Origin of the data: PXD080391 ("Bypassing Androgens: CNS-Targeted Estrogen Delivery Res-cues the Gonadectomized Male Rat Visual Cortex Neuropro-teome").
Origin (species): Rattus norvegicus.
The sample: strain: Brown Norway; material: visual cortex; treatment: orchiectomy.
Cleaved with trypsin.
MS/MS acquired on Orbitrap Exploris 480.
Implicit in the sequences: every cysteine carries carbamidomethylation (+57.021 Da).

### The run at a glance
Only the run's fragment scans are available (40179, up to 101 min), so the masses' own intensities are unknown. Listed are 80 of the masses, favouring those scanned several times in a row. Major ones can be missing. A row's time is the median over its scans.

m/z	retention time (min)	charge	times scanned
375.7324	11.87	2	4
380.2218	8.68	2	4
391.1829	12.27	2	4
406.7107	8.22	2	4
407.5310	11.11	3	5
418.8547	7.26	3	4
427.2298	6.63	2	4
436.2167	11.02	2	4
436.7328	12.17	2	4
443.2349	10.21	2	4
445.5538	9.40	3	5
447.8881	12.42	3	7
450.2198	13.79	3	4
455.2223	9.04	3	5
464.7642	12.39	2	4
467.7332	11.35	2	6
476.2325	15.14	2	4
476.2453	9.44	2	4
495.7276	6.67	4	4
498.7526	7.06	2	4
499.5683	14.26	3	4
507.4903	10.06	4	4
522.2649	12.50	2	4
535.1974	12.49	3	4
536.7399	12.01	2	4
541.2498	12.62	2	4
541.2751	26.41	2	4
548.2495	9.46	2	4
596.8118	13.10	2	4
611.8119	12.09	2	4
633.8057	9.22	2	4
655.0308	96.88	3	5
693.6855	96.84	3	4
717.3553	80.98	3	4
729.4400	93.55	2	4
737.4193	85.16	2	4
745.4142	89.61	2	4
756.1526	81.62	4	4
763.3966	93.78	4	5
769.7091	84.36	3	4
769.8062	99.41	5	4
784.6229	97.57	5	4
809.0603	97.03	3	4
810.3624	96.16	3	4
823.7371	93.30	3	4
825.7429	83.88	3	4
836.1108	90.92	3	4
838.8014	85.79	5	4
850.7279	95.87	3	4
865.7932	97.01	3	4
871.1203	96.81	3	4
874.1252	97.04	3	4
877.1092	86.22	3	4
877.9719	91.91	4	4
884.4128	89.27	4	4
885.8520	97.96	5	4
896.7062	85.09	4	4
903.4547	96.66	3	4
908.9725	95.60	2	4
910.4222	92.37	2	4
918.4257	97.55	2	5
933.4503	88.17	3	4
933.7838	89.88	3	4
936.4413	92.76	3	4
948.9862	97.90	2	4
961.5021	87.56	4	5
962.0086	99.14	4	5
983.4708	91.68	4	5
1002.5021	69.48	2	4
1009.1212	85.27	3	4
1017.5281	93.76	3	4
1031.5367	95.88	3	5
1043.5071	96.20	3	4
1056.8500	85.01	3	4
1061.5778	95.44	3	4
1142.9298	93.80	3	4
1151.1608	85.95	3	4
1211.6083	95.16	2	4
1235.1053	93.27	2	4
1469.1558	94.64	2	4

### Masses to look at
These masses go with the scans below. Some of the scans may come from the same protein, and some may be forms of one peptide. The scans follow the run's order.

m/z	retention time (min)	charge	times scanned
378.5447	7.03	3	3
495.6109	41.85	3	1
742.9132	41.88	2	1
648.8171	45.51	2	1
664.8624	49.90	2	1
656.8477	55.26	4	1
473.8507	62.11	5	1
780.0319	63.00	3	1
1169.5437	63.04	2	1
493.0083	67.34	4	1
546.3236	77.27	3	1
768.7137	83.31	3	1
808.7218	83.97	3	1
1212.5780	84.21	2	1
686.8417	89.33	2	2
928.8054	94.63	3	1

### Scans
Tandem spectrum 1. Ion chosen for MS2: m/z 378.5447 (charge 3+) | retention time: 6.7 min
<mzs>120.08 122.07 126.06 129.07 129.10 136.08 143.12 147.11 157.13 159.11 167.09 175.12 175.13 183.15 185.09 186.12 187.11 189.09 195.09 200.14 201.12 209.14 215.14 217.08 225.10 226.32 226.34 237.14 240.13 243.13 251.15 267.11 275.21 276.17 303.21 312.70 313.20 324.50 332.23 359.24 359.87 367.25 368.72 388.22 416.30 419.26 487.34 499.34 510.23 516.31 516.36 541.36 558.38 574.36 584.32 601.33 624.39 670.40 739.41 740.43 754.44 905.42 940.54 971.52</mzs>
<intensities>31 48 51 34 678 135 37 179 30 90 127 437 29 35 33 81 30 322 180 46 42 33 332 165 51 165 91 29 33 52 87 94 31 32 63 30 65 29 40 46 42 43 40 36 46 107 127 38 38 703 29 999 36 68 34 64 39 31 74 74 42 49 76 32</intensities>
Top hit: GHSVEHALRK [high]
From: Heat shock 70 kDa protein 12A (Hspa12a, A0A8I6A691)
Ions assigned: y1-H2O at 129.10, y1 at 147.11, a2 at 167.09, b2 at 195.09, y3-NH3^2 at 200.14, y2 at 303.21, y5^2 at 312.70, y3 at 416.30, y4 at 487.34, b5 at 510.23, y5 at 624.39

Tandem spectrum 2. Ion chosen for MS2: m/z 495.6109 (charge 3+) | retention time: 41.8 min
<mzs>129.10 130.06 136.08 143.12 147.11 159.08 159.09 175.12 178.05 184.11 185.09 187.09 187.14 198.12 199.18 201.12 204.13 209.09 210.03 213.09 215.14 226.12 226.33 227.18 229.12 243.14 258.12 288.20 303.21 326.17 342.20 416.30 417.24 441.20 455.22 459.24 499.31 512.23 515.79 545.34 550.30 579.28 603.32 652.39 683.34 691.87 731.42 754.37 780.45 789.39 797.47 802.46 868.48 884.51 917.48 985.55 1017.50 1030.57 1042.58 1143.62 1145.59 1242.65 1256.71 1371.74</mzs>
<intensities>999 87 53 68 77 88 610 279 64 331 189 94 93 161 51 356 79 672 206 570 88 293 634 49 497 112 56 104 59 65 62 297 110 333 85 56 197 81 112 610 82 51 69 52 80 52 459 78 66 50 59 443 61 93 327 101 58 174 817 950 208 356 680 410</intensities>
Top hit: LDLTGTSGAAVPARR [very high]
From: Heat shock 70 kDa protein 12A (Hspa12a, A0A8I6A691)
Ions assigned: y1 at 175.12, a2 at 201.12, b2 at 229.12, b3 at 342.20, y4 at 499.31, y6-NH3 at 652.39, y8-NH3 at 780.45, y8 at 797.47, y9 at 884.51, y10 at 985.55, y11 at 1042.58, y12 at 1143.62, y13 at 1256.71, y14 at 1371.74

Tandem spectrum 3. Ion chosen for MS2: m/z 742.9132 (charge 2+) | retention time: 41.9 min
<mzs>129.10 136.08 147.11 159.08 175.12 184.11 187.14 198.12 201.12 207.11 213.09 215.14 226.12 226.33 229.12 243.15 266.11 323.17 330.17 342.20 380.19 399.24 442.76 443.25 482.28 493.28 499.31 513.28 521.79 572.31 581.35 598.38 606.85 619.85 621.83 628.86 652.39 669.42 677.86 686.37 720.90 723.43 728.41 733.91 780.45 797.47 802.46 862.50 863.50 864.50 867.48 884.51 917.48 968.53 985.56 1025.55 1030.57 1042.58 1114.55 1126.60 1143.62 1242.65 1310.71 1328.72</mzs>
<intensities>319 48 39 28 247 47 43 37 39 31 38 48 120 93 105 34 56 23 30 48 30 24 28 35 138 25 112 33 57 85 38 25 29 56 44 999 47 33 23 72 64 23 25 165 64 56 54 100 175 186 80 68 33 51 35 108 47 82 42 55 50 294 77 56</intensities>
The same neutral mass as scan 2, in a different charge state and at about the same time. The peaks in common include that scan's b3, y1, y4, y8, y9, y10, y11 and y12.
Top hit: LDLTGTSGAAVPARR [very high]
From: Heat shock 70 kDa protein 12A (Hspa12a, A0A8I6A691)
Ions assigned: int. TG at 159.08, y1 at 175.12, int. LT-CO at 187.14, a2 at 201.12, int. LT at 215.14, b2 at 229.12, int. DLT at 330.17, b3 at 342.20, y8^2 at 399.24, y9^2 at 442.76, b4 at 443.25, y4-NH3 at 482.28, y10^2 at 493.28, y4 at 499.31, y11-NH3^2 at 513.28, y11^2 at 521.79, y12^2 at 572.31, y5-NH3 at 581.35, y5 at 598.38, y13-H2O^2 at 619.85, y13^2 at 628.86, y6-NH3 at 652.39, y6 at 669.42, y14-NH3^2 at 677.86, y14^2 at 686.37, y7-NH3 at 723.43, parent-H2O^2 at 733.91, y8-NH3 at 780.45, y8 at 797.47, y9-NH3 at 867.48, y9 at 884.51, y10-NH3 at 968.53, y10 at 985.56, y11-NH3 at 1025.55, y11 at 1042.58, y12-NH3 at 1126.60, y12 at 1143.62, b14 at 1310.71

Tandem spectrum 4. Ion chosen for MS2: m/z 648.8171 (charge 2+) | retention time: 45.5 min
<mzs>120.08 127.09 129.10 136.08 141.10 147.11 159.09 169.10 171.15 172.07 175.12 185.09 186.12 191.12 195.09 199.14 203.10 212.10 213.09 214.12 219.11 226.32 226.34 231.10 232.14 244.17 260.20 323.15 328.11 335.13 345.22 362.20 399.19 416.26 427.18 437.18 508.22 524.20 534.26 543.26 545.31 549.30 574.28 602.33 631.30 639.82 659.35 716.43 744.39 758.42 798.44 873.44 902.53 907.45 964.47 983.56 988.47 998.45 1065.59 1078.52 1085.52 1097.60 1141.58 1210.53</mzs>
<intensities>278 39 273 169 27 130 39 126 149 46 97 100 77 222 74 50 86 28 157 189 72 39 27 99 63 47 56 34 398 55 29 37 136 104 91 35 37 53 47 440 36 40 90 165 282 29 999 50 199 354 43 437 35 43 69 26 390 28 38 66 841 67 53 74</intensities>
Top hit: AFNGYLGPDQSK [very high]
From: S-formylglutathione hydrolase (Esd, B0BNE5)
Ions assigned: Imm-F at 120.08, y1-H2O at 129.10, Imm-Y at 136.08, y1 at 147.11, a2 at 191.12, b2 at 219.11, y3 at 362.20, y5 at 574.28, y6 at 631.30, y7 at 744.39, y8 at 907.45, y9 at 964.47, y10 at 1078.52

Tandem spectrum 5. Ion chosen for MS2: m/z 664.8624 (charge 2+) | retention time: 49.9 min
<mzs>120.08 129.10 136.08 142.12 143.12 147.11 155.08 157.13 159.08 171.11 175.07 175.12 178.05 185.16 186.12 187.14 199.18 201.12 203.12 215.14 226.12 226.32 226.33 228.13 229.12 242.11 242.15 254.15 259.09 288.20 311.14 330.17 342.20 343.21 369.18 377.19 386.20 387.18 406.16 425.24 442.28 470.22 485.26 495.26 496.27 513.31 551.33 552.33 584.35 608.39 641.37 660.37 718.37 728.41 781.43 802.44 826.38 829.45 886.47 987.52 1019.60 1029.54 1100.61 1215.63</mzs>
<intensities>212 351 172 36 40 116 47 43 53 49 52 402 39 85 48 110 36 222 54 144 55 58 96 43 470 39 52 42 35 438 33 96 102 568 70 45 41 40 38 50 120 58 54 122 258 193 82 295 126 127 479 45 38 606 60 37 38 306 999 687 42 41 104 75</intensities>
Against scan 2, this peptide measures about 156.10 Da lighter. Shared peaks include that scan's b2, b3 and y1. Shifted by that mass: that scan's y4 to 343.21 (y3 here), y8 to 641.37 (y7 here), y9 to 728.41 (y8 here), y10 to 829.45 (y9 here), y11 to 886.47 (y10 here).
Top hit: LDLTGTSGAAVPAR [very high]
From: Heat shock 70 kDa protein 12A (Hspa12a, A0A8I6A691)
Ions assigned: int. AV-CO at 143.12, int. TG at 159.08, int. AV at 171.11, y1 at 175.12, int. LT-CO at 187.14, a2 at 201.12, int. LT at 215.14, b2 at 229.12, int. AAV at 242.15, int. DLT at 330.17, b3 at 342.20, y3 at 343.21, b4-H2O at 425.24, y4 at 442.28, y11-H2O^2 at 485.26, y5 at 513.31, y6 at 584.35, y7 at 641.37, y8 at 728.41, y9 at 829.45, y10 at 886.47, y11 at 987.52, y12 at 1100.61, y13 at 1215.63

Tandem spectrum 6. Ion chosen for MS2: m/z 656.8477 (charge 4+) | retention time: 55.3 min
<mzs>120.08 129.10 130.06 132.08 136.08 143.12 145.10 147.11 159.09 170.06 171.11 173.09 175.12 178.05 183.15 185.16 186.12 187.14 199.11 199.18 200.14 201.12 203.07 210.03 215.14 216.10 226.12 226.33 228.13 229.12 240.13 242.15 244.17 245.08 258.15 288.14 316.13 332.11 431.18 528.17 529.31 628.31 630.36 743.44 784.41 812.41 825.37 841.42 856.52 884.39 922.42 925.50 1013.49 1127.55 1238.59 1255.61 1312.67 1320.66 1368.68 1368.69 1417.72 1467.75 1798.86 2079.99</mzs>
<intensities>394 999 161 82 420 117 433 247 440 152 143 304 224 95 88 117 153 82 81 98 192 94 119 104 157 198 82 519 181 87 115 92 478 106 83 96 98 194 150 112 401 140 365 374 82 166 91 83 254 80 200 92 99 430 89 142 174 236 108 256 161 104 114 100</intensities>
Top hit: WEGGDPGVSNQKTPTTILLTPERK [high]
From: Heat shock 70 kDa protein 12A (Hspa12a, A0A8I6A691)
Ions assigned: y1-H2O at 129.10, y1 at 147.11, Imm-W at 159.09, a2 at 288.14, b2 at 316.13, y4 at 529.31, y5 at 630.36, y6 at 743.44, y7 at 856.52
Apparently also in the isolation window: ATSDEVLQSDLSAHCIPK/3 at m/z 657.65, with b2 at 173.09, y2 at 244.17, y7 at 812.41, y8 at 925.50, y10 at 1127.55, y11 at 1255.61, y12 at 1368.69, y16 at 1798.86

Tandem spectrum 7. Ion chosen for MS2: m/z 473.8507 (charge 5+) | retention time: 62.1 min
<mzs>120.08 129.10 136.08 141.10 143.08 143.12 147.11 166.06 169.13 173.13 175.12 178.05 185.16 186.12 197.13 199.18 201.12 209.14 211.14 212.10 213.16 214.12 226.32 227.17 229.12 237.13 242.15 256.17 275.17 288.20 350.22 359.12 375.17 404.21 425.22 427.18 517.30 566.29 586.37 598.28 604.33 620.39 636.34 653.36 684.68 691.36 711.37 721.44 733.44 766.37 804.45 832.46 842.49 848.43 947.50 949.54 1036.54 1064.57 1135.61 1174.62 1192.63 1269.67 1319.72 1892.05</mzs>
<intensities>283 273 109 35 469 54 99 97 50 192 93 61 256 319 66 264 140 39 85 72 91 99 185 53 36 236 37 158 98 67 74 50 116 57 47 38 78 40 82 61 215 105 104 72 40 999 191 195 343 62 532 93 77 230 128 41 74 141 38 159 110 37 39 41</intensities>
Top hit: ISIFGHSMGGHGALICALKNPGK [low]
From: S-formylglutathione hydrolase (Esd, B0BNE5), if the peptide is right
Ions assigned: Imm-F at 120.08, y1-H2O at 129.10, y1 at 147.11, a2 at 173.13, y2-H2O at 186.12, b2 at 201.12, y20^3 at 684.68

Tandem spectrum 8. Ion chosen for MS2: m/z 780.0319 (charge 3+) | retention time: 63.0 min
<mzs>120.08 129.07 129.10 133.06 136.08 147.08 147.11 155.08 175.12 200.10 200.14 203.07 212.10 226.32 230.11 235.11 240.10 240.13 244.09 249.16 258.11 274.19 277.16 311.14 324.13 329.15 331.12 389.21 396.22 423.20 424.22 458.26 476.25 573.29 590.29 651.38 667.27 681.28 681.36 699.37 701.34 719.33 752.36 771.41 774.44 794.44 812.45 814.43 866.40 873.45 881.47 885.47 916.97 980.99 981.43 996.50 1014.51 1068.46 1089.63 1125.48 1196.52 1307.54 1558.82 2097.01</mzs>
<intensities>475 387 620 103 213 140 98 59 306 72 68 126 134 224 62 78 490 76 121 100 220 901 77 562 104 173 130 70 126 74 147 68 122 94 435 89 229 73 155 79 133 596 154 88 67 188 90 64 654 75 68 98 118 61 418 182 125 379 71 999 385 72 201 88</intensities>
Top hit: EQALKELSDQAGSDFENSDVR [very high]
From: Heat shock 70 kDa protein 12A (Hspa12a, A0A8I6A691)
Ions assigned: Imm-F at 120.08, int. AG at 129.07, y1 at 175.12, int. QA at 200.10, int. SD at 203.07, a2 at 230.11, b2-H2O at 240.10, int. DQ at 244.09, b2 at 258.11, y2 at 274.19, b5-NH3^2 at 277.16, b3-H2O at 311.14, b3 at 329.15, int. SDQ at 331.12, y3 at 389.21, b4-H2O at 424.22, int. KELS at 458.26, y4 at 476.25, y5 at 590.29, b6-H2O at 681.36, b6 at 699.37, y6 at 719.33, b7-H2O at 794.44, b7 at 812.45, y7 at 866.40, b8-H2O at 881.47, y8 at 981.43, b9-H2O at 996.50, b9 at 1014.51, y9 at 1068.46, y10 at 1125.48, y11 at 1196.52, y12-NH3 at 1307.54

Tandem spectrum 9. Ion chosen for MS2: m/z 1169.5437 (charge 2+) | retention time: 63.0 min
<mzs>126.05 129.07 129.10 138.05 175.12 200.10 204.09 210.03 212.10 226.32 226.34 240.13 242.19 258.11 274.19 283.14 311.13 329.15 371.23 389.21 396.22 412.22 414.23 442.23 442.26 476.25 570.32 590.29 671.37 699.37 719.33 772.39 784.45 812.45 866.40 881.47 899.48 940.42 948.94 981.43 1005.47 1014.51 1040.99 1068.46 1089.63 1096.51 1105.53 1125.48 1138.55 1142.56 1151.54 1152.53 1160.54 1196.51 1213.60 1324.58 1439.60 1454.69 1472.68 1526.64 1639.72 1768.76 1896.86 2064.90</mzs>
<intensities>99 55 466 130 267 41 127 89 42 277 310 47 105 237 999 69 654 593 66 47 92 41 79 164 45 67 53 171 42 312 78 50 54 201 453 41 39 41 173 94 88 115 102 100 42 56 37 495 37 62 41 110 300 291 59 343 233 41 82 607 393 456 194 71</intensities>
Same neutral mass as scan 8, in a different charge state and at about the same time. The peaks in common include that scan's y4, y5, y6, y7, y8, y9, y10 and y11.
Top hit: EQALKELSDQAGSDFENSDVR [very high]
From: Heat shock 70 kDa protein 12A (Hspa12a, A0A8I6A691)
Ions assigned: int. AG at 129.07, y1 at 175.12, int. QA at 200.10, int. LK at 242.19, b2 at 258.11, y2 at 274.19, b3-H2O at 311.13, b3 at 329.15, int. LKE at 371.23, y3 at 389.21, a4 at 414.23, b4 at 442.23, int. ALKE at 442.26, y4 at 476.25, b5 at 570.32, y5 at 590.29, a6 at 671.37, b6 at 699.37, y6 at 719.33, a7 at 784.45, b7 at 812.45, y7 at 866.40, b8-H2O at 881.47, b8 at 899.48, y17-NH3^2 at 940.42, y17^2 at 948.94, y8 at 981.43, y18^2 at 1005.47, b9 at 1014.51, y19^2 at 1040.99, y9 at 1068.46, y20-NH3^2 at 1096.51, y10 at 1125.48, b10 at 1142.56, parent-H2O^2 at 1160.54, y11 at 1196.51, b11 at 1213.60, y12 at 1324.58, y13 at 1439.60, b14-H2O at 1454.69, b14 at 1472.68, y14 at 1526.64, y15 at 1639.72, y16 at 1768.76, y17 at 1896.86, b19 at 2064.90

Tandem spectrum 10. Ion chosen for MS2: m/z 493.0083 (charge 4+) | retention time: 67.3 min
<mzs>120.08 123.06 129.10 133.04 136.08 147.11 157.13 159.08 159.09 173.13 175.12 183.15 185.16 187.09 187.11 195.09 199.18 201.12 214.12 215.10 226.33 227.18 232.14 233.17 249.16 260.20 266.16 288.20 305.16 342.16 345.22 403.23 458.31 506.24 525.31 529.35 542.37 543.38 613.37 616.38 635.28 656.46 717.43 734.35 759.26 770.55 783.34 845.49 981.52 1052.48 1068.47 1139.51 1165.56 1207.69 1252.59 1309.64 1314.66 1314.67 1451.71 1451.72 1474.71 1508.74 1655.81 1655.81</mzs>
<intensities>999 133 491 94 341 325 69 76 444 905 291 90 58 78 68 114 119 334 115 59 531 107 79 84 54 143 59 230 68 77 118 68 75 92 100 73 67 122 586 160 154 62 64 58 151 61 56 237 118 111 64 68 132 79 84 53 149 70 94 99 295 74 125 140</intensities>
Top hit: ISIFGHSMGGHGALICALK [very high]
From: S-formylglutathione hydrolase (Esd, B0BNE5)
Ions assigned: Imm-F at 120.08, y1-H2O at 129.10, Imm-C(cam) at 133.04, y1 at 147.11, a2 at 173.13, b2 at 201.12, y2 at 260.20, int. FGH at 342.16, y6 at 717.43, y8 at 845.49, b13 at 1252.59, y13 at 1314.67, y14 at 1451.72, y15 at 1508.74, y16 at 1655.81

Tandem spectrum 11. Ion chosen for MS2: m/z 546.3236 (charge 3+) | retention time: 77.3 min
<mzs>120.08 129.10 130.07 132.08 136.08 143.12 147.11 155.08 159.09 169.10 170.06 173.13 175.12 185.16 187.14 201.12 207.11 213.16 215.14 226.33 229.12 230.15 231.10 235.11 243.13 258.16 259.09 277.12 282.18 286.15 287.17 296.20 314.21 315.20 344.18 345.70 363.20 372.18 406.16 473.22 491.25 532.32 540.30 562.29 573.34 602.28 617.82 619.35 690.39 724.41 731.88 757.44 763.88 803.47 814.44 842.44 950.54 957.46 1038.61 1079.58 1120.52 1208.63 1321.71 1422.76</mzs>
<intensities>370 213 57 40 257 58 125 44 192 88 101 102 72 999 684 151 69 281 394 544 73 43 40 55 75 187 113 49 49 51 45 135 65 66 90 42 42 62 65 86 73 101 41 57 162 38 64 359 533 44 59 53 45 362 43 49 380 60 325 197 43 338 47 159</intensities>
Top hit: WVITVPAIWKQPAK [moderate] / WVLTVPAIWKQPAK [very low]
Leucine and isoleucine cannot be told apart here.
From: Heat shock 70 kDa protein 12A (Hspa12a, A0A8I6A691)
Ions assigned, assuming the first: y1-H2O at 129.10, y1 at 147.11, Imm-W at 159.09, y2-NH3 at 201.12, a2 at 258.16, b2 at 286.15, y3 at 315.20, y6 at 757.44, y9 at 1038.61
Apparently also in the isolation window: LVTLEEFLASTQRK/3 at m/z 545.64, with b2 at 213.16, b3 at 314.21, y4 at 532.32, y5 at 619.35, y6 at 690.39, y7 at 803.47, y8 at 950.54, y9 at 1079.58, y10 at 1208.63, y11 at 1321.71, y12 at 1422.76

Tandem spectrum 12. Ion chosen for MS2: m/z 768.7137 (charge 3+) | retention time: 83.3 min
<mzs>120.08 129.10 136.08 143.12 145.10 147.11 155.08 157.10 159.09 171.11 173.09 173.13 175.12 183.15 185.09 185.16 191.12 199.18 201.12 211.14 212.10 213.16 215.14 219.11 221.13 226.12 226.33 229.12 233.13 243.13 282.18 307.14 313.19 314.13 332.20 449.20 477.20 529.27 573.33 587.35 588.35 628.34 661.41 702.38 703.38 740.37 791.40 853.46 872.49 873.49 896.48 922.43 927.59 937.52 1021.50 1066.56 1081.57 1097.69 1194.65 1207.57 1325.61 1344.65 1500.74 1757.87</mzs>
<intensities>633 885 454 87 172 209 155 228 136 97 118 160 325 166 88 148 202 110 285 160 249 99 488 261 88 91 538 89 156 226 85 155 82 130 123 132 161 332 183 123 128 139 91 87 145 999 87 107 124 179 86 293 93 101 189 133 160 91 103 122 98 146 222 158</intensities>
Top hit: ATGGPYGSLGVDYEFEKLLCK [high]
From: Heat shock 70 kDa protein 12A (Hspa12a, A0A8I6A691)
Ions assigned: Imm-F at 120.08, y1-H2O at 129.10, Imm-Y at 136.08, a2 at 145.10, y1 at 147.11, b2-H2O at 155.08, b2 at 173.09, b3-H2O at 212.10, y2 at 307.14, y5 at 661.41, y7 at 937.52, y8 at 1066.56, y10 at 1344.65, y12 at 1500.74, y15 at 1757.87

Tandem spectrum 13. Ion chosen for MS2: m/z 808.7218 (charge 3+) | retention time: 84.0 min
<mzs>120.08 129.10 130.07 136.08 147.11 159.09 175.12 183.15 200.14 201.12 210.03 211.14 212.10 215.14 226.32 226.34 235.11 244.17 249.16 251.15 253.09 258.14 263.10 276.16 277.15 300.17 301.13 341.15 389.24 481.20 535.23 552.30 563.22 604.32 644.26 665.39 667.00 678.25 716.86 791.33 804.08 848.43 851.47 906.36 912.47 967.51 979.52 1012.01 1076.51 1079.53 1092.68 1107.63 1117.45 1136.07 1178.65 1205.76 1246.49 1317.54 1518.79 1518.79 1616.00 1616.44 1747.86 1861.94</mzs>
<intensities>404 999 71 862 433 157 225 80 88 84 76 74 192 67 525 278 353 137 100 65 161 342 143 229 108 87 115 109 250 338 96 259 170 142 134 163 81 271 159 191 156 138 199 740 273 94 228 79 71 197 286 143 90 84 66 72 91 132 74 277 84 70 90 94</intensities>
Top hit: DFYHDLDPNEAKQWLYLEK [very high]
From: Heat shock 70 kDa protein 12A (Hspa12a, A0A8I6A691)
Ions assigned: Imm-F at 120.08, y1-H2O at 129.10, Imm-Y at 136.08, y1 at 147.11, Imm-W at 159.09, int. AK at 200.14, int. PN at 212.10, a2 at 235.11, int. LY-CO at 249.16, int. HD at 253.09, y2-H2O at 258.14, b2 at 263.10, y2 at 276.16, int. LY at 277.15, int. WL at 300.17, int. YH at 301.13, int. PNE at 341.15, y3 at 389.24, int. HDLD at 481.20, a4 at 535.23, y4 at 552.30, b4 at 563.22, y5 at 665.39, y16^3 at 667.00, b5 at 678.25, b6 at 791.33, y6 at 851.47, b7 at 906.36, y7 at 979.52, y8 at 1107.63, b9 at 1117.45, y9 at 1178.65, b10 at 1246.49, b11 at 1317.54, y12 at 1518.79, y15 at 1861.94

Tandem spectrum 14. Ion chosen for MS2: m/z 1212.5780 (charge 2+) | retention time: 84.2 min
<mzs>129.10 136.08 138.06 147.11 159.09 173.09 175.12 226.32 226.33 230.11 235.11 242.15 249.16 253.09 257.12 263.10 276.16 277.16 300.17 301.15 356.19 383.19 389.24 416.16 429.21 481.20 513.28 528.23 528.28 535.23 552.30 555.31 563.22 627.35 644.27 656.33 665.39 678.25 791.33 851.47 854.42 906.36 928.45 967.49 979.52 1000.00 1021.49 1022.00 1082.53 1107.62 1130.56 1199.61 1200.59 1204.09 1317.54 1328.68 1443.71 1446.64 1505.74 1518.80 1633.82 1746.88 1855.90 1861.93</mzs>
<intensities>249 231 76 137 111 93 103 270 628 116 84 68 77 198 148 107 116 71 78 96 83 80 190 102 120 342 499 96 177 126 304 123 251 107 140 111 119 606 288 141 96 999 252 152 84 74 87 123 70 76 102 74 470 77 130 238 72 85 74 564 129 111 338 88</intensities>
The same neutral mass as scan 13, in a different charge state and at about the same time. The peaks in common include that scan's y3, y4, y5, y6, y7, y8, y12 and y15.
Top hit: DFYHDLDPNEAKQWLYLEK [very high]
From: Heat shock 70 kDa protein 12A (Hspa12a, A0A8I6A691)
Ions assigned: y1-H2O at 129.10, Imm-Y at 136.08, y1 at 147.11, Imm-W at 159.09, a2 at 235.11, int. LY-CO at 249.16, int. HD at 253.09, b2 at 263.10, y2 at 276.16, int. LY at 277.16, int. WL at 300.17, y3 at 389.24, int. YHD at 416.16, int. HDLD at 481.20, a4 at 535.23, y4 at 552.30, b4 at 563.22, y5 at 665.39, b5 at 678.25, b6 at 791.33, y6 at 851.47, b7 at 906.36, y7 at 979.52, y16^2 at 1000.00, y8 at 1107.62, b11 at 1317.54, y12 at 1518.80, y13 at 1633.82, y15 at 1861.93

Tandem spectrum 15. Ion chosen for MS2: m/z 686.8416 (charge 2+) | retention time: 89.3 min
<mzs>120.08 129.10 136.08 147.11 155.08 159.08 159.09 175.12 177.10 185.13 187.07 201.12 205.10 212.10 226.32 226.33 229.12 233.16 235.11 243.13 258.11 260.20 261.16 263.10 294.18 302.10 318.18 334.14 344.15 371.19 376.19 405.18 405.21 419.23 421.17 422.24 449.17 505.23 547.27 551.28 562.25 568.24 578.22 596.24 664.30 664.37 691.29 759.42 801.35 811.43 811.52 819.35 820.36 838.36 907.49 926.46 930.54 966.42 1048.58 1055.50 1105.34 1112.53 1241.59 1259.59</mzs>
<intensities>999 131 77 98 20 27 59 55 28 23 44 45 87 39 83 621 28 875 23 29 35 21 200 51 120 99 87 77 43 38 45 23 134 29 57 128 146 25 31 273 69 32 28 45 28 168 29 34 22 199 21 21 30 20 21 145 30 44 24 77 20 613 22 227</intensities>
Top hit: IFGEDFIEQFK [very high]
From: Heat shock 70 kDa protein 12A (Hspa12a, A0A8I6A691)
Ions assigned: Imm-F at 120.08, y1-H2O at 129.10, y1 at 147.11, int. GE-CO at 159.08, int. FG-CO at 177.10, int. GE at 187.07, int. FG at 205.10, a2 at 233.16, int. DF-CO at 235.11, int. IE at 243.13, int. EQ at 258.11, b2 at 261.16, int. DF at 263.10, y2 at 294.18, int. GED at 302.10, b3 at 318.18, int. FGE at 334.14, int. IEQ at 371.19, int. DFI at 376.19, y3-NH3 at 405.21, y3 at 422.24, int. FGED at 449.17, int. EDFI at 505.23, y4 at 551.28, b5 at 562.25, y5 at 664.37, y6 at 811.43, y7 at 926.46, y8 at 1055.50, y9 at 1112.53, y10-H2O at 1241.59, y10 at 1259.59

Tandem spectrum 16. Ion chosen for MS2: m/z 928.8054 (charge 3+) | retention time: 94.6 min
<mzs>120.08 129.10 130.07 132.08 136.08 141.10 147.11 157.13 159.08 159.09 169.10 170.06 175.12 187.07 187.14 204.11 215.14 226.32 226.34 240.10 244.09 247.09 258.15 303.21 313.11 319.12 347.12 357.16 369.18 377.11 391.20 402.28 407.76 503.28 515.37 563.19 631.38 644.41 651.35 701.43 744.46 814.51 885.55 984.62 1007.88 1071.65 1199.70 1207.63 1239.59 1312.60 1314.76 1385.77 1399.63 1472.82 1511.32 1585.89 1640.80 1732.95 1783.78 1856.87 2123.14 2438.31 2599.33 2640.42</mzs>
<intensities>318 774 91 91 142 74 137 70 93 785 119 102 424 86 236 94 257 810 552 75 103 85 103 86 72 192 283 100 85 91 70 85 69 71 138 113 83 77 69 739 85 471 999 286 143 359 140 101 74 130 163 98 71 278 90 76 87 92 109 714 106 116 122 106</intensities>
Top hit: WCTDVFDKFISADQSVALGELVKR [very high]
From: Heat shock 70 kDa protein 12A (Hspa12a, A0A8I6A691)
Ions assigned: Imm-F at 120.08, int. SA at 159.08, Imm-W at 159.09, y1 at 175.12, int. AD at 187.07, int. DQ at 244.09, int. SVA at 258.15, y2 at 303.21, a2 at 319.12, b2 at 347.12, int. CTD at 377.11, int. FDK at 391.20, y3 at 402.28, y7^2 at 407.76, y4 at 515.37, b4 at 563.19, y5 at 644.41, y6 at 701.43, y7 at 814.51, y8 at 885.55, y9 at 984.62, y10 at 1071.65, y11 at 1199.70, b10 at 1312.60, y13 at 1385.77, b11 at 1399.63, y14 at 1472.82, y15 at 1585.89, y16 at 1732.95, b15-NH3 at 1783.78, y19 at 2123.14, y22 at 2438.31

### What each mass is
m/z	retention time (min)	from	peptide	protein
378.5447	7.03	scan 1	GHSVEHALRK	Hspa12a
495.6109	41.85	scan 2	LDLTGTSGAAVPARR	Hspa12a
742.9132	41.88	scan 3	LDLTGTSGAAVPARR	Hspa12a
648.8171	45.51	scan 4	AFNGYLGPDQSK	Esd
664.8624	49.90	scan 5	LDLTGTSGAAVPAR	Hspa12a
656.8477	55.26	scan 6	WEGGDPGVSNQKTPTTILLTPERK	Hspa12a
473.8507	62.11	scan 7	ISIFGHSMGGHGALICALKNPGK (uncertain)	Esd, if the peptide is right
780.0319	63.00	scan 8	EQALKELSDQAGSDFENSDVR	Hspa12a
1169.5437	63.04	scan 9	EQALKELSDQAGSDFENSDVR	Hspa12a
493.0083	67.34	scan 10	ISIFGHSMGGHGALICALK	Esd
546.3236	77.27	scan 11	WVITVPAIWKQPAK (I or L uncertain)	Hspa12a
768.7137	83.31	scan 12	ATGGPYGSLGVDYEFEKLLCK	Hspa12a
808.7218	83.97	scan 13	DFYHDLDPNEAKQWLYLEK	Hspa12a
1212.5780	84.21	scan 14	DFYHDLDPNEAKQWLYLEK	Hspa12a
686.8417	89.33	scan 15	IFGEDFIEQFK	Hspa12a
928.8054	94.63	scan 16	WCTDVFDKFISADQSVALGELVKR	Hspa12a

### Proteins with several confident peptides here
- Scans 1, 2, 3, 5, 6, 8, 9, 11, 12, 13, 14, 15 and 16: 10 peptides of Heat shock 70 kDa protein 12A (Hspa12a, A0A8I6A691). These scans cover residues 103-126, 136-154, 194-228, 357-388, 434-443, 579-602 and 642-656 of its 691 residues.
- Scans 4 and 10: 2 peptides of S-formylglutathione hydrolase (Esd, B0BNE5). These scans cover residues 143-161 and 187-198 of its 282 residues. Scan 7 may belong here too.